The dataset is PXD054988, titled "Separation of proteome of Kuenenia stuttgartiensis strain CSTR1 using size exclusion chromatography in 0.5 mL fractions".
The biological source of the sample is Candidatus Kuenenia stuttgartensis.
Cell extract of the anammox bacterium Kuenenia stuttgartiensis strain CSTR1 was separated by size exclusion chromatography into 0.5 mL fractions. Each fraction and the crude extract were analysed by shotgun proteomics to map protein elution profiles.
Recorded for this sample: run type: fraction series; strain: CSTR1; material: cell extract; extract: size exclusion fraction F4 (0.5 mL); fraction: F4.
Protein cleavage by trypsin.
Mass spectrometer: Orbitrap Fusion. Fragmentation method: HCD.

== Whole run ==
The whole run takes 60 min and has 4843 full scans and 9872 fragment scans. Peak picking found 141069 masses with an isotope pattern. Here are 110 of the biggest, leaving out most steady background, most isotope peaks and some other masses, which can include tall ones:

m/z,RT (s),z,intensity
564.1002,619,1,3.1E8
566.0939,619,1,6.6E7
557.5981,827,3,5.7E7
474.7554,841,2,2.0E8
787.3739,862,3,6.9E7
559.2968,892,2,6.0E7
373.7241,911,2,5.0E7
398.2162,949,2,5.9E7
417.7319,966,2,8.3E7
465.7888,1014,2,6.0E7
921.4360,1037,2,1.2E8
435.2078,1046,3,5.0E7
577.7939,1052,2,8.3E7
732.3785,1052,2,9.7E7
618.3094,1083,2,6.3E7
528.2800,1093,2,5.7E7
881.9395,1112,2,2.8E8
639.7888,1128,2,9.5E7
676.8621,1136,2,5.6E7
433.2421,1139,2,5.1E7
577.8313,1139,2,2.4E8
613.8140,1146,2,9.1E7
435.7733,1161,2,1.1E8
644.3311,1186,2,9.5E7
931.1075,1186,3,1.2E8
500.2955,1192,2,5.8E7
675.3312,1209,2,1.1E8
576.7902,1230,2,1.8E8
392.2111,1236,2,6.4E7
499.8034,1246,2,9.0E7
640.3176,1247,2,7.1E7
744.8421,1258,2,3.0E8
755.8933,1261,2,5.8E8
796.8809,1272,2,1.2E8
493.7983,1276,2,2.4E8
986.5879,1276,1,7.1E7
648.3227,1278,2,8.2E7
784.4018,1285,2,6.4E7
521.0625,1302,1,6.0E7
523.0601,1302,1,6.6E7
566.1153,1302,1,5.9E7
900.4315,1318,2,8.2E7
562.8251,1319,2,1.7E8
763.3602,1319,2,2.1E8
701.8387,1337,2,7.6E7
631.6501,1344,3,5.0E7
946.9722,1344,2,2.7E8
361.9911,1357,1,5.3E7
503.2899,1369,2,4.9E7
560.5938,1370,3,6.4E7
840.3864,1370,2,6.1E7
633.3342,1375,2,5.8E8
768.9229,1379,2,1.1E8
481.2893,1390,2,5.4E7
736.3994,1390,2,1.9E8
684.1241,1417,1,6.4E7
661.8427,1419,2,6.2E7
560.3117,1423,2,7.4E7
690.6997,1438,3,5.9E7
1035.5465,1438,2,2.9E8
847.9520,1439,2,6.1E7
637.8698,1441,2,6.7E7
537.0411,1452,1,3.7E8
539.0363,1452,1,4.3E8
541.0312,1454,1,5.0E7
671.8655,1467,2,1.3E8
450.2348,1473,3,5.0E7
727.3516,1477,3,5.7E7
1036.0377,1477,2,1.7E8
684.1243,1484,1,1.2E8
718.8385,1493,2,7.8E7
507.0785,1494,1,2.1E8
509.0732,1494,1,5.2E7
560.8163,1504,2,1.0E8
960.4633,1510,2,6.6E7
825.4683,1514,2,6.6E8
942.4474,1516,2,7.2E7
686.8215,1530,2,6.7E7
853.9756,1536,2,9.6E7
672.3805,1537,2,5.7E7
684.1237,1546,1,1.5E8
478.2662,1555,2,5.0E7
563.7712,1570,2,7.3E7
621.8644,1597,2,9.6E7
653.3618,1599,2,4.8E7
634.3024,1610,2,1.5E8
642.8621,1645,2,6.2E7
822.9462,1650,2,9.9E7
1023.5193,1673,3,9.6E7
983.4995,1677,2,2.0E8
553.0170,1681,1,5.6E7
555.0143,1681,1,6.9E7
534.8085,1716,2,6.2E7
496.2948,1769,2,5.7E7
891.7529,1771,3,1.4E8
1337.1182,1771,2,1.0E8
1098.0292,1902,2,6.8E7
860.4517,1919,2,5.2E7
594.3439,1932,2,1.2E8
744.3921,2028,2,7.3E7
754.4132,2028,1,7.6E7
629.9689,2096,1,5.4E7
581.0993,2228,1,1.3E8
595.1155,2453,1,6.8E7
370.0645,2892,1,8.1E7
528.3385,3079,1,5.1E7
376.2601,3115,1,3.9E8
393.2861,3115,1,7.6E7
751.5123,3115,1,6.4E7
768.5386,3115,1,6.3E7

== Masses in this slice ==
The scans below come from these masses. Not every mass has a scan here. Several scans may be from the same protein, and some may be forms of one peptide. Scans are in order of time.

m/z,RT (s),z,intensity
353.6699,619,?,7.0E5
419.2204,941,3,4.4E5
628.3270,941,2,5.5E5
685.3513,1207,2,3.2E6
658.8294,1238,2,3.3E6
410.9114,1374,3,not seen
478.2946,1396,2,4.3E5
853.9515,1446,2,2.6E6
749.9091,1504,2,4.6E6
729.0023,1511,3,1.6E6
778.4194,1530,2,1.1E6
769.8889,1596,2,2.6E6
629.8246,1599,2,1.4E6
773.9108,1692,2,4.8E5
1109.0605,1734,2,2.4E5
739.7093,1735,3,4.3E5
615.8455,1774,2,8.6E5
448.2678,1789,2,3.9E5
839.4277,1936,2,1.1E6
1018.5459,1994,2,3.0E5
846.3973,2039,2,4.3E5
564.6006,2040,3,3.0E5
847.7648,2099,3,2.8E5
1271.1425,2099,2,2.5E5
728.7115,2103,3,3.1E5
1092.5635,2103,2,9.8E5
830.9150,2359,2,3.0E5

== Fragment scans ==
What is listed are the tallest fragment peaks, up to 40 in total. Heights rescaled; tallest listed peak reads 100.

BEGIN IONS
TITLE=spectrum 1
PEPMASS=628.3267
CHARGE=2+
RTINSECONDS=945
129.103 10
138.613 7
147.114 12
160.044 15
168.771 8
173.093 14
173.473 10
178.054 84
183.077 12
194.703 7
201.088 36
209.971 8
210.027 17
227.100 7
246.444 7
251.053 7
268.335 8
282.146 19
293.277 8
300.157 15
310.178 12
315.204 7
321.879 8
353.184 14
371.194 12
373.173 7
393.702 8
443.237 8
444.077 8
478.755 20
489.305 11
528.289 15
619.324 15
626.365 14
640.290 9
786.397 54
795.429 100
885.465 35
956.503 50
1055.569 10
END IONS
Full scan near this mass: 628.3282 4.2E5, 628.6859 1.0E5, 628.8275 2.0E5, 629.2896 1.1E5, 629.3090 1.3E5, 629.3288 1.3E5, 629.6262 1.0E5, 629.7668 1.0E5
ID: EAVAVC[+57.0215]HTAGIK, probability 99%
Source protein: Strongly similar to cation-transporting ATPase PacL (pacL, Q1Q4V6, Kuenenia stuttgartiensis)
Annotation: y1-H2O at 129.103, y1 at 147.114, a2 at 173.093, b2-H2O at 183.077, b2 at 201.088, b3-H2O at 282.146, b3 at 300.157, b4-H2O at 353.184, b4 at 371.194, y7^2+ at 393.702, y8^2+ at 443.237, y9^2+ at 478.755, y5 at 489.305, y10^2+ at 528.289, precursor-H2O^2+ at 619.324, y6 at 626.365, y7 at 786.397, y8 at 885.465, y9 at 956.503, y10 at 1055.569

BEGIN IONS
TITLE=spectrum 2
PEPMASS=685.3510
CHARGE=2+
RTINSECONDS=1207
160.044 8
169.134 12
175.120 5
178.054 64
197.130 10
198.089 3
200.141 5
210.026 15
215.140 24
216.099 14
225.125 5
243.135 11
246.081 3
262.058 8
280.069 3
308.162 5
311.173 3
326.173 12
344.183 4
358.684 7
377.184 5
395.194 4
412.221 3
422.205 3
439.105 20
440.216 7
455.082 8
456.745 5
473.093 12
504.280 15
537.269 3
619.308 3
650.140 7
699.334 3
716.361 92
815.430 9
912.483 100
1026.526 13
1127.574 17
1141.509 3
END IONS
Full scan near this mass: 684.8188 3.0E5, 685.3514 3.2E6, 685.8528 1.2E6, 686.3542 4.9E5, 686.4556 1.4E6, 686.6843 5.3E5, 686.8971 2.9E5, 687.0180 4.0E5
ID: EITNPVPDTVER, probability 99%
Source protein: Strongly similar to cation-transporting ATPase PacL (pacL, Q1Q4V6, Kuenenia stuttgartiensis)
Annotation: int. PV-CO at 169.134, y1 at 175.120, int. PV at 197.130, int. TN-H2O at 198.089, a2 at 215.140, int. TN at 216.099, b2-H2O at 225.125, b2 at 243.135, int. NPV at 311.173, b3-H2O at 326.173, b3 at 344.183, y6^2+ at 358.684, int. TNPV at 412.221, b4-H2O at 440.216, y8^2+ at 456.745, y4 at 504.280, b5-H2O at 537.269, y5 at 619.308, y6-NH3 at 699.334, y6 at 716.361, y7 at 815.430, y8 at 912.483, y9 at 1026.526, y10 at 1127.574

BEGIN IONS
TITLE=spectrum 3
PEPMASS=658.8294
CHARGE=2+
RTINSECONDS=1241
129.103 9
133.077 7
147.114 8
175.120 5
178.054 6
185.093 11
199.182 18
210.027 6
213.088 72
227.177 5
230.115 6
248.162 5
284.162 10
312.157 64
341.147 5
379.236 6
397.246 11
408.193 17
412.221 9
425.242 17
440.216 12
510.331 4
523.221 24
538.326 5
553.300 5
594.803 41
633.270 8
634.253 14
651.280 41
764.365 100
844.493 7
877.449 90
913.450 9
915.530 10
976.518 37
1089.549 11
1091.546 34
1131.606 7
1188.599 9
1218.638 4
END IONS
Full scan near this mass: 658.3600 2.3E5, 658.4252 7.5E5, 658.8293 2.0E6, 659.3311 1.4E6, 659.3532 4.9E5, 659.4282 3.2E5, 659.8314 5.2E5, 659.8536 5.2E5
ID: GAPDVILQDC[+57.0215]TK, probability 99%
Source protein: Strongly similar to cation-transporting ATPase PacL (pacL, Q1Q4V6, Kuenenia stuttgartiensis)
Annotation: y1-H2O at 129.103, y1 at 147.114, int. PD-CO at 185.093, int. IL-CO at 199.182, int. PD at 213.088, int. IL at 227.177, y2 at 248.162, int. PDV at 312.157, b4 at 341.147, y3 at 408.193, a5 at 412.221, int. PDVI at 425.242, b5 at 440.216, y4 at 523.221, int. PDVIL at 538.326, b6 at 553.300, y10^2+ at 594.803, y5-H2O at 633.270, y5-NH3 at 634.253, y5 at 651.280, y6 at 764.365, y7 at 877.449, y8 at 976.518, y9 at 1091.546, y10 at 1188.599

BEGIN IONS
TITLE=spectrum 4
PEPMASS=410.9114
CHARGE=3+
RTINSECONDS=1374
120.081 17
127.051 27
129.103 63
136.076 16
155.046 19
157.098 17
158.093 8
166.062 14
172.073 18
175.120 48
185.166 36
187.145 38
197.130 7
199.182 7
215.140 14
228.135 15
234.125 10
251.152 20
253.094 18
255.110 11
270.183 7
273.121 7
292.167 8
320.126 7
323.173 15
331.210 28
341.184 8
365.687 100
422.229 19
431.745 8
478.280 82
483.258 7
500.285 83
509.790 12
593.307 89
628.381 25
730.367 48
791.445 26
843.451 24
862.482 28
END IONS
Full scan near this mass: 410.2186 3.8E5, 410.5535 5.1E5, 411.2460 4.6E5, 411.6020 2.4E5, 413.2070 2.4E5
ID: VLGVAYKPLDR, probability 99%
Source protein: Strongly similar to cation-transporting ATPase PacL (pacL, Q1Q4V6, Kuenenia stuttgartiensis)
Annotation: Imm-Y at 136.076, y1-NH3 at 158.093, y1 at 175.120, a2 at 185.166, int. GVA at 228.135, b3 at 270.183, y2-NH3 at 273.121, y7^2+ at 431.745, y4-NH3 at 483.258, y4 at 500.285, y9^2+ at 509.790, y5 at 628.381, y6 at 791.445, y7 at 862.482
Probably mixed in: GNTIIHDFGVR (3+), giving b2 at 172.073, y3 at 331.210, y4 at 478.280, y5 at 593.307, y6 at 730.367, y7 at 843.451

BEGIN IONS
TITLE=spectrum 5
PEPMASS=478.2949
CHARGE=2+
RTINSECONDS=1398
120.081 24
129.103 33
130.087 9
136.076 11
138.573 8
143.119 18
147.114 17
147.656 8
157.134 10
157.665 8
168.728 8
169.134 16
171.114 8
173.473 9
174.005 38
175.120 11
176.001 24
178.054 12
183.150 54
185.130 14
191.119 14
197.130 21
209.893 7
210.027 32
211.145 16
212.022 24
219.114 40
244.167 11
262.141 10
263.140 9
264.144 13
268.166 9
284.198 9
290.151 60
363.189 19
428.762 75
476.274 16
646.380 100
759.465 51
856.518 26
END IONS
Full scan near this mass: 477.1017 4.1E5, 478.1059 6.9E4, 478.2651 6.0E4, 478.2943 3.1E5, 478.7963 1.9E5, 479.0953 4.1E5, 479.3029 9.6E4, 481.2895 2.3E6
ID: VPIGILTDK, probability 99%
Source protein: Putative nitrate transporter NarT (narT, A0A6G7GU82, Kuenenia stuttgartiensis)
Annotation: y1-H2O at 129.103, y1-NH3 at 130.087, y1 at 147.114, a2 at 169.134, b2 at 197.130, y2 at 262.141, int. PIG at 268.166, int. IGI at 284.198, y3 at 363.189, y8^2+ at 428.762, y4 at 476.274, y6 at 646.380, y7 at 759.465, y8 at 856.518

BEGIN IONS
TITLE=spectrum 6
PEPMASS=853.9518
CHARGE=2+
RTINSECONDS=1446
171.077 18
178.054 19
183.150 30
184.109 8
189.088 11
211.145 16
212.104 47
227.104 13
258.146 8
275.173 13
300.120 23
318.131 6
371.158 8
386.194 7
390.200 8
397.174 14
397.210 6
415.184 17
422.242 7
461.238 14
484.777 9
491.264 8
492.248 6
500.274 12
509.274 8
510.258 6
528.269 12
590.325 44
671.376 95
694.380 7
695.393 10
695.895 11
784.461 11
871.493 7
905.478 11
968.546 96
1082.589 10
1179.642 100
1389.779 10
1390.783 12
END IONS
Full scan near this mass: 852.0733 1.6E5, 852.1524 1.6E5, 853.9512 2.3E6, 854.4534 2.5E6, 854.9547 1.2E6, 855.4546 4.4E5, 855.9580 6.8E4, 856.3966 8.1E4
ID: STEPLPNPSLPIADQK, probability 99%
Source protein: Strongly similar to cation-transporting ATPase PacL (pacL, Q1Q4V6, Kuenenia stuttgartiensis)
Annotation: b2-H2O at 171.077, int. PL-CO at 183.150, int. PN-CO at 184.109, b2 at 189.088, int. PL at 211.145, int. PN at 212.104, int. EP at 227.104, y2-NH3 at 258.146, y2 at 275.173, b3-H2O at 300.120, b3 at 318.131, y3 at 390.200, b4-H2O at 397.174, int. PIAD at 397.210, b4 at 415.184, int. PLPN at 422.242, y4 at 461.238, y9^2+ at 484.777, a5 at 500.274, int. PNPSL at 509.274, b5-H2O at 510.258, b5 at 528.269, y11^2+ at 590.325, y6 at 671.376, y13^2+ at 695.393, y13^2+ isotope at 695.895, y7 at 784.461, y8 at 871.493, y9 at 968.546, y10 at 1082.589, y11 at 1179.642, y13 at 1389.779, y13 isotope at 1390.783

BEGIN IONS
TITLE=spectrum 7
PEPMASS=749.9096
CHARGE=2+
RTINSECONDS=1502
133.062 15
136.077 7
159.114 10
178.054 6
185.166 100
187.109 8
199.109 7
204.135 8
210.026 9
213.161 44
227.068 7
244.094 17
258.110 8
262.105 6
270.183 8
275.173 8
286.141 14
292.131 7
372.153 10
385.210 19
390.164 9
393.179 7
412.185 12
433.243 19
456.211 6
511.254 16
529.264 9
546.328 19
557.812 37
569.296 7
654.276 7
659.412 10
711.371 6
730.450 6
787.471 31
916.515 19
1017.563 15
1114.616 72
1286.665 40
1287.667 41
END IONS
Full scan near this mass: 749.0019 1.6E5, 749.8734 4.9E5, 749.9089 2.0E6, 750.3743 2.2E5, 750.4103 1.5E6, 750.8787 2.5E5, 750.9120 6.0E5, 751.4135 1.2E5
ID: VIGDPTEGAILSAAGK, probability 99%
Source protein: Strongly similar to cation-transporting ATPase PacL (pacL, Q1Q4V6, Kuenenia stuttgartiensis)
Annotation: a2 at 185.166, y2-NH3 at 187.109, int. PT at 199.109, y2 at 204.135, b2 at 213.161, int. EGA at 258.110, b3 at 270.183, y3 at 275.173, int. IGD at 286.141, b4 at 385.210, y5 at 433.243, int. PTEGA at 456.211, y6 at 546.328, y12^2+ at 557.812, int. PTEGAI at 569.296, y7 at 659.412, y8 at 730.450, y9 at 787.471, y10 at 916.515, y11 at 1017.563, y12 at 1114.616, y14 at 1286.665, y14 isotope at 1287.667

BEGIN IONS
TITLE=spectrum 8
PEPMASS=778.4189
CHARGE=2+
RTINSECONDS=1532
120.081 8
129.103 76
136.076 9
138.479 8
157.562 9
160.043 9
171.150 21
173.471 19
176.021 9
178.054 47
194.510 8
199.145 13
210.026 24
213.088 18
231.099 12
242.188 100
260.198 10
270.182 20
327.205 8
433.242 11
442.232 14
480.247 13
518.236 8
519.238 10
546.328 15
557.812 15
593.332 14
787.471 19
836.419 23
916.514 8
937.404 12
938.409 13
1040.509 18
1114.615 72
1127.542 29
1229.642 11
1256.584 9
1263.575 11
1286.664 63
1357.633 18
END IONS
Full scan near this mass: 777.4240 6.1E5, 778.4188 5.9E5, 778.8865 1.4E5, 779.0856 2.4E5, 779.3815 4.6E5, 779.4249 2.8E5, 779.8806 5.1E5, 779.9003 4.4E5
ID: [+57.0215]-VIGDPTEGAILSAAGK, probability 30%
Source protein: Strongly similar to cation-transporting ATPase PacL (pacL, Q1Q4V6, Kuenenia stuttgartiensis), if the peptide is right
Annotation: a1 at 129.103, int. DP at 213.088, int. TE at 231.099, a2 at 242.188, b2 at 270.182, b3 at 327.205, y5 at 433.242, b4 at 442.232, y6 at 546.328, y12^2+ at 557.812, y9 at 787.471, y10 at 916.514, y12 at 1114.615, y13 at 1229.642, y14 at 1286.664

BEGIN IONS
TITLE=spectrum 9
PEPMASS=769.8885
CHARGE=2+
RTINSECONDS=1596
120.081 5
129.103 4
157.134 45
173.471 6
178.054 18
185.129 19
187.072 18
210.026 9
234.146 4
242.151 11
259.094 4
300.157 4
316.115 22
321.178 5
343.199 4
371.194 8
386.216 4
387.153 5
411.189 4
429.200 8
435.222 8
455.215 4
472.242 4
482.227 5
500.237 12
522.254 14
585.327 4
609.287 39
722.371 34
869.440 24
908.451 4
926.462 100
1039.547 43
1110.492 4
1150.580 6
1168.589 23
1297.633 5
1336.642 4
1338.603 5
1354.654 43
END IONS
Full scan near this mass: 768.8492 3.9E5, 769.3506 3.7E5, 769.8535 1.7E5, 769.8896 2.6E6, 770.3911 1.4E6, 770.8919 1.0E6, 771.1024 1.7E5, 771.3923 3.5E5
ID: AIGEELGFLSSNSSK, probability 99%
Source protein: Strongly similar to cation-transporting ATPase PacL (pacL, Q1Q4V6, Kuenenia stuttgartiensis)
Annotation: Imm-F at 120.081, y1-H2O at 129.103, a2 at 157.134, b2 at 185.129, int. GE at 187.072, y2 at 234.146, b3 at 242.151, int. EE at 259.094, int. IGE at 300.157, int. GEE at 316.115, y3 at 321.178, a4 at 343.199, b4 at 371.194, int. IGEE at 429.200, y4 at 435.222, a5 at 472.242, b5-H2O at 482.227, b5 at 500.237, y5 at 522.254, y6 at 609.287, y7 at 722.371, y8 at 869.440, y9-H2O at 908.451, y9 at 926.462, y10 at 1039.547, y11-H2O at 1150.580, y11 at 1168.589, y12 at 1297.633, y13-H2O at 1336.642, y13 at 1354.654

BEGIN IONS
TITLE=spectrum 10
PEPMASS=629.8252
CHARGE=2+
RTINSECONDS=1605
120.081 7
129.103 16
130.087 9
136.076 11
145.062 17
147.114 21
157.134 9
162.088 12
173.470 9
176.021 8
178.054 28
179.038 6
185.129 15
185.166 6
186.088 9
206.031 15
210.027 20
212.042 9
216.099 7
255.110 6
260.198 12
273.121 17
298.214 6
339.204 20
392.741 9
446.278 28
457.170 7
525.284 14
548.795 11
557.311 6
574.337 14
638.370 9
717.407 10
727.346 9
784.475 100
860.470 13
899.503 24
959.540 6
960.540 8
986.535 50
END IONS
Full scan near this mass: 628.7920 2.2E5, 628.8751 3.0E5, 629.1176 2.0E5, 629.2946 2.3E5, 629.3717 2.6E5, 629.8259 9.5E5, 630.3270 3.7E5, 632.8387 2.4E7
ID: SGQSDPLQWIK, probability 99%
Source protein: SPOR domain-containing protein (KsCSTR_43070, Q1PX67, Kuenenia stuttgartiensis)
Annotation: y1-H2O at 129.103, y1-NH3 at 130.087, b2 at 145.062, y1 at 147.114, int. GQ at 186.088, int. QS at 216.099, b3-H2O at 255.110, y2 at 260.198, b3 at 273.121, int. PLQ at 339.204, y6^2+ at 392.741, y3 at 446.278, b5-H2O at 457.170, int. PLQW at 525.284, y9-H2O^2+ at 548.795, y4-NH3 at 557.311, y4 at 574.337, int. PLQWI at 638.370, y6 at 784.475, y7 at 899.503, y8 at 986.535

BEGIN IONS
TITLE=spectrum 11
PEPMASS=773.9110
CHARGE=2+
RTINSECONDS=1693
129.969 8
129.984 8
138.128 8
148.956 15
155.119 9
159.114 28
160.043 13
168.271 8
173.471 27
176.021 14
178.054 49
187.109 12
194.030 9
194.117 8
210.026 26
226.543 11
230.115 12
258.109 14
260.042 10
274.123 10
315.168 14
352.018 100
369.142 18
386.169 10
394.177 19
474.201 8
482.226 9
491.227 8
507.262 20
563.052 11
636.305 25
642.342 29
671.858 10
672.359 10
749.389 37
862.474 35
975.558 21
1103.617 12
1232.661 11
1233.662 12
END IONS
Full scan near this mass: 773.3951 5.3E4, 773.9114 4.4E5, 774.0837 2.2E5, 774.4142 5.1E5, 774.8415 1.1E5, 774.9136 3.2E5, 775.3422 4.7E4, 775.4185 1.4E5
ID: no peptide assigned

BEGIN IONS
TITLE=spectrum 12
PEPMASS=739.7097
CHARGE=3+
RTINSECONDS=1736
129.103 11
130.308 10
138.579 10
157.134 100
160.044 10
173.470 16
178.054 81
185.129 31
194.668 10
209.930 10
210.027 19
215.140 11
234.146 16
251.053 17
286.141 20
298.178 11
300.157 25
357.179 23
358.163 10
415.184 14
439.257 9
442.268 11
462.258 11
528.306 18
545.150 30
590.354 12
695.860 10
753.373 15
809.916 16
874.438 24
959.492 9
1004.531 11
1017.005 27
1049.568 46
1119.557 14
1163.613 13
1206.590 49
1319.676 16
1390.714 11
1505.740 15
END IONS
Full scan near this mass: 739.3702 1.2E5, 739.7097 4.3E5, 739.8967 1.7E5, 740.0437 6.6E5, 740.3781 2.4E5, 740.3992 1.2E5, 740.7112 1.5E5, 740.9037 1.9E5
ID: AIDGIELDALSDDDLAKEVSK, probability 99%
Source protein: Strongly similar to cation-transporting ATPase PacL (pacL, Q1Q4V6, Kuenenia stuttgartiensis)
Annotation: y1-H2O at 129.103, a2 at 157.134, b2 at 185.129, y2 at 234.146, int. IDG at 286.141, b3 at 300.157, b4 at 357.179, int. ELD at 358.163, int. DGIE at 415.184, int. LAKE at 442.268, y4 at 462.258, y5 at 590.354, y13^2+ at 695.860, y14^2+ at 753.373, y15^2+ at 809.916, y16^2+ at 874.438, y18^2+ at 959.492, y9 at 1004.531, y19^2+ at 1017.005, y10 at 1119.557, y11 at 1206.590, y12 at 1319.676, y13 at 1390.714, y14 at 1505.740

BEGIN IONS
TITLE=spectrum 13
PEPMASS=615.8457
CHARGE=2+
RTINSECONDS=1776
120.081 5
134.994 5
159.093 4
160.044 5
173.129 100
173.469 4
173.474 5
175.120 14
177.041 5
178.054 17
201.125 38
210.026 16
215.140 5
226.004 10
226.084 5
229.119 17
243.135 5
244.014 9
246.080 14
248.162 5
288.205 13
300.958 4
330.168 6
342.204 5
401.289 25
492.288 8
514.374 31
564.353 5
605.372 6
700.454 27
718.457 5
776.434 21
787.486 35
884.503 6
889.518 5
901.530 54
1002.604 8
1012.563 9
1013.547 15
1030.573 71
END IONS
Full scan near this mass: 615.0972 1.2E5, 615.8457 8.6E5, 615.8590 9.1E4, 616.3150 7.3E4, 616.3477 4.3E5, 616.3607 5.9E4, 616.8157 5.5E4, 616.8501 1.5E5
ID: SLENSWIILR, probability 99%
Source protein: Ammonium transport protein amtB (amtB/amt1, Q1PV65, Kuenenia stuttgartiensis)
Annotation: Imm-W at 159.093, a2 at 173.129, y1 at 175.120, b2 at 201.125, int. LE-CO at 215.140, int. LE at 243.135, y2 at 288.205, b3 at 330.168, y3 at 401.289, y4 at 514.374, y5 at 700.454, y6 at 787.486, y7-NH3 at 884.503, y7 at 901.530, y8-H2O at 1012.563, y8-NH3 at 1013.547, y8 at 1030.573

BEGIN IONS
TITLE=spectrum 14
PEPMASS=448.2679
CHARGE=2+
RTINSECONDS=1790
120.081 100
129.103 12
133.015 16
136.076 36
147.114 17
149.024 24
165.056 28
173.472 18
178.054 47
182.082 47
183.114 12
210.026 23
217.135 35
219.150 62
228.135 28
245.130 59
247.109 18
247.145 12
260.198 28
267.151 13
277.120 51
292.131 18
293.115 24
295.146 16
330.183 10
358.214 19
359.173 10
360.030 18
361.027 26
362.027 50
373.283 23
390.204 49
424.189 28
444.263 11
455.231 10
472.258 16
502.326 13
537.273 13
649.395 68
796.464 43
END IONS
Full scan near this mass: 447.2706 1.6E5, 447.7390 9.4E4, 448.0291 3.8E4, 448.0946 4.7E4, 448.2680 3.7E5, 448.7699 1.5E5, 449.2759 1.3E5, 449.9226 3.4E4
ID: VFFELLK, probability 99%
Source protein: SPOR domain-containing protein (KsCSTR_43070, Q1PX67, Kuenenia stuttgartiensis)
Annotation: Imm-F at 120.081, y1-H2O at 129.103, y1 at 147.114, a2 at 219.150, b2 at 247.145, y2 at 260.198, y3 at 373.283, int. FEL at 390.204, int. FFE at 424.189, y4 at 502.326, int. FFEL at 537.273, y5 at 649.395, y6 at 796.464

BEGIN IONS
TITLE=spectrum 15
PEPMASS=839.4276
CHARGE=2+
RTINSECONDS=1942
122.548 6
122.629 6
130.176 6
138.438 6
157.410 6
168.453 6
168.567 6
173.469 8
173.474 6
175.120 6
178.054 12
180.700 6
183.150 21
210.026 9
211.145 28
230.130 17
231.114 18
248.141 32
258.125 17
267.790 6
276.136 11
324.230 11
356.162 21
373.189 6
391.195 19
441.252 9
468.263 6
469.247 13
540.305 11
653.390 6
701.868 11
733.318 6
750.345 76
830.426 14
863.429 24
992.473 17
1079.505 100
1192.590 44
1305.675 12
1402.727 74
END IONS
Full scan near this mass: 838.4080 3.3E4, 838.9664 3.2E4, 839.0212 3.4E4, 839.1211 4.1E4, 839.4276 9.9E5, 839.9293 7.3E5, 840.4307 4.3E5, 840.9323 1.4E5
ID: QFPLISEIPFDSER, probability 99%
Source protein: Strongly similar to cation-transporting ATPase PacL (pacL, Q1Q4V6, Kuenenia stuttgartiensis)
Annotation: y1 at 175.120, int. PL-CO at 183.150, int. PL at 211.145, a2 at 248.141, b2-H2O at 258.125, b2 at 276.136, int. PLI at 324.230, b3-NH3 at 356.162, b3 at 373.189, y3 at 391.195, b4-H2O at 468.263, b4-NH3 at 469.247, int. PLISE at 540.305, int. PLISEI at 653.390, y12^2+ at 701.868, y6-NH3 at 733.318, y6 at 750.345, precursor-H2O^2+ at 830.426, y7 at 863.429, y8 at 992.473, y9 at 1079.505, y10 at 1192.590, y11 at 1305.675, y12 at 1402.727

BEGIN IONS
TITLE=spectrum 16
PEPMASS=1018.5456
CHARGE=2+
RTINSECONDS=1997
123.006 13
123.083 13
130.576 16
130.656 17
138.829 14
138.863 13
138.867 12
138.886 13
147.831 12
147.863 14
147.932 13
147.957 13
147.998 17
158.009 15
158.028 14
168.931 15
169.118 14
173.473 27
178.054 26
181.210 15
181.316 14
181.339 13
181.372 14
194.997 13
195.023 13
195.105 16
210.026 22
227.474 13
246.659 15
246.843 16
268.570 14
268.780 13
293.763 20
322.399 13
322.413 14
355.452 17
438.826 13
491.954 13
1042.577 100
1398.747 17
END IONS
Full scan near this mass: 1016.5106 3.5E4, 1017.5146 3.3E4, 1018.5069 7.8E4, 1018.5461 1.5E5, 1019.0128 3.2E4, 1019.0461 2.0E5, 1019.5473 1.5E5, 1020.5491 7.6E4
ID: GIEAPGINEIPGMADAIVLR, probability 60%
Source protein: Tetratricopeptide repeat protein (KsCSTR_05570, A0A2C9CEW8, Kuenenia stuttgartiensis), if the peptide is right
Annotation: y10 at 1042.577, y13 at 1398.747

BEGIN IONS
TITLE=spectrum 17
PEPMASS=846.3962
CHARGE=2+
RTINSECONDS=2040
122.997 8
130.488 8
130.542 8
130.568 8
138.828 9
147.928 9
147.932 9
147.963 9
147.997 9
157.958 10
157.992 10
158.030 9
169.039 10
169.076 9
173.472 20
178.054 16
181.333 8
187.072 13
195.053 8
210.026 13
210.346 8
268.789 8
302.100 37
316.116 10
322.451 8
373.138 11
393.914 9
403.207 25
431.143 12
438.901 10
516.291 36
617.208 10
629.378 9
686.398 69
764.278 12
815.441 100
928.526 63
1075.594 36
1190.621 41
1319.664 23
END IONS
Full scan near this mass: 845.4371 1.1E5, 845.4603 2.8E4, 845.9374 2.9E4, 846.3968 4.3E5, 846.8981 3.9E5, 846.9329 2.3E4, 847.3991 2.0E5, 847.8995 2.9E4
ID: ADDAEDFIEGIINNR, probability 99%
Source protein: Tetratricopeptide repeat protein (KsCSTR_05570, A0A2C9CEW8, Kuenenia stuttgartiensis)
Annotation: b2 at 187.072, b3 at 302.100, int. DAE at 316.116, b4 at 373.138, y3 at 403.207, int. DDAE at 431.143, y4 at 516.291, b6 at 617.208, y5 at 629.378, y6 at 686.398, b7 at 764.278, y7 at 815.441, y8 at 928.526, y9 at 1075.594, y10 at 1190.621, y11 at 1319.664

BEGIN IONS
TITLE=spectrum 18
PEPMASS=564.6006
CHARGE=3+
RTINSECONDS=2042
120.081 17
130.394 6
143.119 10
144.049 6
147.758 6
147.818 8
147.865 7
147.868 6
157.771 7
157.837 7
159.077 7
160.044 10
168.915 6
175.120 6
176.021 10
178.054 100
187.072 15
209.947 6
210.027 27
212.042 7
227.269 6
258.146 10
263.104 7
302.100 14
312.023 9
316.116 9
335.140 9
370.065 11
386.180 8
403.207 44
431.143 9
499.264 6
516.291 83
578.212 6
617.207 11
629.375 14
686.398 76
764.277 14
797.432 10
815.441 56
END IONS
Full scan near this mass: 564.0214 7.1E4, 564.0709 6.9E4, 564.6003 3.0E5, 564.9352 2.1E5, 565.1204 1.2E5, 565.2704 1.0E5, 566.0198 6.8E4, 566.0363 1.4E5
The same neutral mass as scan 17, in a different charge state and at about the same time. Shared peaks include that scan's b3, b6, b7, y3, y4, y5, y6 and y7.
ID: ADDAEDFIEGIINNR, probability 99%
Source protein: Tetratricopeptide repeat protein (KsCSTR_05570, A0A2C9CEW8, Kuenenia stuttgartiensis)
Annotation: Imm-F at 120.081, a2 at 159.077, y1 at 175.120, b2 at 187.072, int. DF at 263.104, b3 at 302.100, int. DAE at 316.116, y3-NH3 at 386.180, y3 at 403.207, int. DDAE at 431.143, y4-NH3 at 499.264, y4 at 516.291, b6 at 617.207, y5 at 629.375, y6 at 686.398, b7 at 764.277, y7-H2O at 797.432, y7 at 815.441

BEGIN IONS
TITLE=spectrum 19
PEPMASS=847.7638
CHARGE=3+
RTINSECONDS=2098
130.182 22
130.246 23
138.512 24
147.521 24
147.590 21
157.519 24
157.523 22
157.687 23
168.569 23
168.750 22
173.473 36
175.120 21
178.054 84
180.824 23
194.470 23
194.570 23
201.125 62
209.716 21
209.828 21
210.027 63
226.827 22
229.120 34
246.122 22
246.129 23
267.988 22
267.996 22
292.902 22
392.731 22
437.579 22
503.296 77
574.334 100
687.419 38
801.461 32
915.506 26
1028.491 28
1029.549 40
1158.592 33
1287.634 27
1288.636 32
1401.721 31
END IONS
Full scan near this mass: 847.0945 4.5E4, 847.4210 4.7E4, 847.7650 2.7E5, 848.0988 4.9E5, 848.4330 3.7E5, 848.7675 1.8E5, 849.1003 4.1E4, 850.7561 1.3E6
ID: DLTENDIQVILEENNNLAGSALR, probability 99%
Source protein: Strongly similar to cation-transporting ATPase PacL (pacL, Q1Q4V6, Kuenenia stuttgartiensis)
Annotation: y1 at 175.120, a2 at 201.125, b2 at 229.120, y5 at 503.296, y6 at 574.334, y7 at 687.419, y8 at 801.461, y9 at 915.506, b9 at 1028.491, y10 at 1029.549, y11 at 1158.592, y12 at 1287.634, y12 isotope at 1288.636

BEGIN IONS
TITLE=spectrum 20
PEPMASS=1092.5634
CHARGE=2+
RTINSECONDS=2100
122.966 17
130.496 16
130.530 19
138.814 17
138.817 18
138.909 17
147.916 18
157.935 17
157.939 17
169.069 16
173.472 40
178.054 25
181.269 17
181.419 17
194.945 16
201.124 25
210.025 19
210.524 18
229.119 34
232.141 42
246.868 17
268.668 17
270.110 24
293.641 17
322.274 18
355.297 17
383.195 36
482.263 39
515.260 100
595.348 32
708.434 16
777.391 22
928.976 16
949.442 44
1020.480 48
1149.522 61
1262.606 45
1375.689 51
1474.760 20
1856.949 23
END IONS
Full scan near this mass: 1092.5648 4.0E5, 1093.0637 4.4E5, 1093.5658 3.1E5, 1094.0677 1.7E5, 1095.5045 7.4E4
ID: DIVPGDIVLLEAGDYVPADGR, probability 90% or DIVPGIDVLLEAGDYVPADGR, probability 10%
Source protein: Strongly similar to cation-transporting ATPase PacL (pacL, Q1Q4V6, Kuenenia stuttgartiensis)
Annotation, taking the likeliest candidate: a2 at 201.124, b2 at 229.119, y2 at 232.141, int. PGD at 270.110, int. PGDI at 383.195, b5 at 482.263, y5 at 515.260, int. PGDIVL at 595.348, y7 at 777.391, y18^2+ at 928.976, y9 at 949.442, y10 at 1020.480, y11 at 1149.522, y12 at 1262.606, y13 at 1375.689, y14 at 1474.760, y18 at 1856.949

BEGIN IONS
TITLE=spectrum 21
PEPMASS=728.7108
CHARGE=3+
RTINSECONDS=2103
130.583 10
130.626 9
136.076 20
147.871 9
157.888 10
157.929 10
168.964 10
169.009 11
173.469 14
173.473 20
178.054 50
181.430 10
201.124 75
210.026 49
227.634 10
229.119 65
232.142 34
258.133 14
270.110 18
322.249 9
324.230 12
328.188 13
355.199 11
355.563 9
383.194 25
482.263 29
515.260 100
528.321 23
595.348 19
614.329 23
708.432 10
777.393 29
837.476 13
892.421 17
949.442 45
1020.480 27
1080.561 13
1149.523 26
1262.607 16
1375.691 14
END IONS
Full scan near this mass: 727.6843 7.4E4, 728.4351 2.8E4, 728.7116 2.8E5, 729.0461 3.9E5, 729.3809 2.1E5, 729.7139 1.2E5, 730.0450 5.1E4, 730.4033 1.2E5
The same neutral mass as scan 20, at another charge and at about the same time. Recurring here: that scan's y2, y5, y7, y9, y10, y11, y12 and y13.
ID: DIVPGDIVLLEAGDYVPADGR, probability 98%
Source protein: Strongly similar to cation-transporting ATPase PacL (pacL, Q1Q4V6, Kuenenia stuttgartiensis)
Annotation: Imm-Y at 136.076, a2 at 201.124, b2 at 229.119, y2 at 232.142, y5^2+ at 258.133, int. PGD at 270.110, b3 at 328.188, int. PGDI at 383.194, b5 at 482.263, y5 at 515.260, int. PGDIVL at 595.348, y6 at 614.329, y7 at 777.393, y8 at 892.421, y9 at 949.442, y10 at 1020.480, y11 at 1149.523, y12 at 1262.607, y13 at 1375.691

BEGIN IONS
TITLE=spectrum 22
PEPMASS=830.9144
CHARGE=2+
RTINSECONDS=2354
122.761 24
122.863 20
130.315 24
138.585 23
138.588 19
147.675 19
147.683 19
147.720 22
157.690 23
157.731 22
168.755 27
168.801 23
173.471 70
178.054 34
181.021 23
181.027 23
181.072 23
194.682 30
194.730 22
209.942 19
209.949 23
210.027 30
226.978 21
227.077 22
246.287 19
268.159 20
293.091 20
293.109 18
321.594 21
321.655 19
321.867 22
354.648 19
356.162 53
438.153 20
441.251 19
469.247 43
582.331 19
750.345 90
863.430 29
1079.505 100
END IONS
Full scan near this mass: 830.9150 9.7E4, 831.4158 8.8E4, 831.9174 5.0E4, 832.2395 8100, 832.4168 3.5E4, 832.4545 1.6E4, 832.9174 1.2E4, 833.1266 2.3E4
Against scan 15, this peptide measures about 17.03 Da lighter. Recurring here: scan 15's y6, y7 and y9. Shifted by that mass: scan 15's b3 to 356.162.
ID: [-17.0265]-QFPLISEIPFDSER, probability 90%
Source protein: Strongly similar to cation-transporting ATPase PacL (pacL, Q1Q4V6, Kuenenia stuttgartiensis)
Annotation: b3 at 356.162, a4 at 441.251, b4 at 469.247, b5 at 582.331, y6 at 750.345, y7 at 863.430, y9 at 1079.505

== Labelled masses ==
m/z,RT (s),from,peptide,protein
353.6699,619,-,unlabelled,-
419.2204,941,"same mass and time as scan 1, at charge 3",EAVAVC[+57.0215]HTAGIK,pacL
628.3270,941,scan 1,EAVAVC[+57.0215]HTAGIK,pacL
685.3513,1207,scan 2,EITNPVPDTVER,pacL
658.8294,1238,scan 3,GAPDVILQDC[+57.0215]TK,pacL
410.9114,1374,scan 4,VLGVAYKPLDR,pacL
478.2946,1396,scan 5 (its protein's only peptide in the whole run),VPIGILTDK,narT (rests on one peptide)
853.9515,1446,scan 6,STEPLPNPSLPIADQK,pacL
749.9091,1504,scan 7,VIGDPTEGAILSAAGK,pacL
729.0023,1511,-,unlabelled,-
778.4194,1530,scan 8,[+57.0215]-VIGDPTEGAILSAAGK (only a guess),"pacL, if the peptide is right"
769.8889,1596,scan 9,AIGEELGFLSSNSSK,pacL
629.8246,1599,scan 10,SGQSDPLQWIK,SPOR domain-containing protein (Q1PX67)
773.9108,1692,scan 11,unlabelled,-
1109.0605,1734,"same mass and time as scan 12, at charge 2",AIDGIELDALSDDDLAKEVSK,pacL
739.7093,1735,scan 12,AIDGIELDALSDDDLAKEVSK,pacL
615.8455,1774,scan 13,SLENSWIILR,amtB/amt1
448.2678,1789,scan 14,VFFELLK,SPOR domain-containing protein (Q1PX67)
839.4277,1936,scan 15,QFPLISEIPFDSER,pacL
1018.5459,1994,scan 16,GIEAPGINEIPGMADAIVLR (uncertain),"Tetratricopeptide repeat protein (A0A2C9CEW8), if the peptide is right"
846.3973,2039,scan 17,ADDAEDFIEGIINNR,Tetratricopeptide repeat protein (A0A2C9CEW8)
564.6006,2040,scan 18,ADDAEDFIEGIINNR,Tetratricopeptide repeat protein (A0A2C9CEW8)
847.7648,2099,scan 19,DLTENDIQVILEENNNLAGSALR,pacL
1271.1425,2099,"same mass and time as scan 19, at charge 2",DLTENDIQVILEENNNLAGSALR,pacL
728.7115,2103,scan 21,DIVPGDIVLLEAGDYVPADGR,pacL
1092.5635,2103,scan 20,DIVPGDIVLLEAGDYVPADGR,pacL
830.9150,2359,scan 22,[-17.0265]-QFPLISEIPFDSER,pacL

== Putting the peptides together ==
- Scans 1, 2, 3, 4, 6, 7, 9, 12, 15, 19, 20, 21 and 22: 11 peptides of Strongly similar to cation-transporting ATPase PacL (pacL, Q1Q4V6, Kuenenia stuttgartiensis). These scans cover residues 134-154, 178-193, 403-418, 429-442, 461-472, 481-526, 546-557 and 571-606 of its 918 residues. Scan 8 may belong here too.
- Scans 10 and 14: 2 peptides of SPOR domain-containing protein (KsCSTR_43070, Q1PX67, Kuenenia stuttgartiensis). These scans cover residues 9-15 and 75-85 of its 318 residues.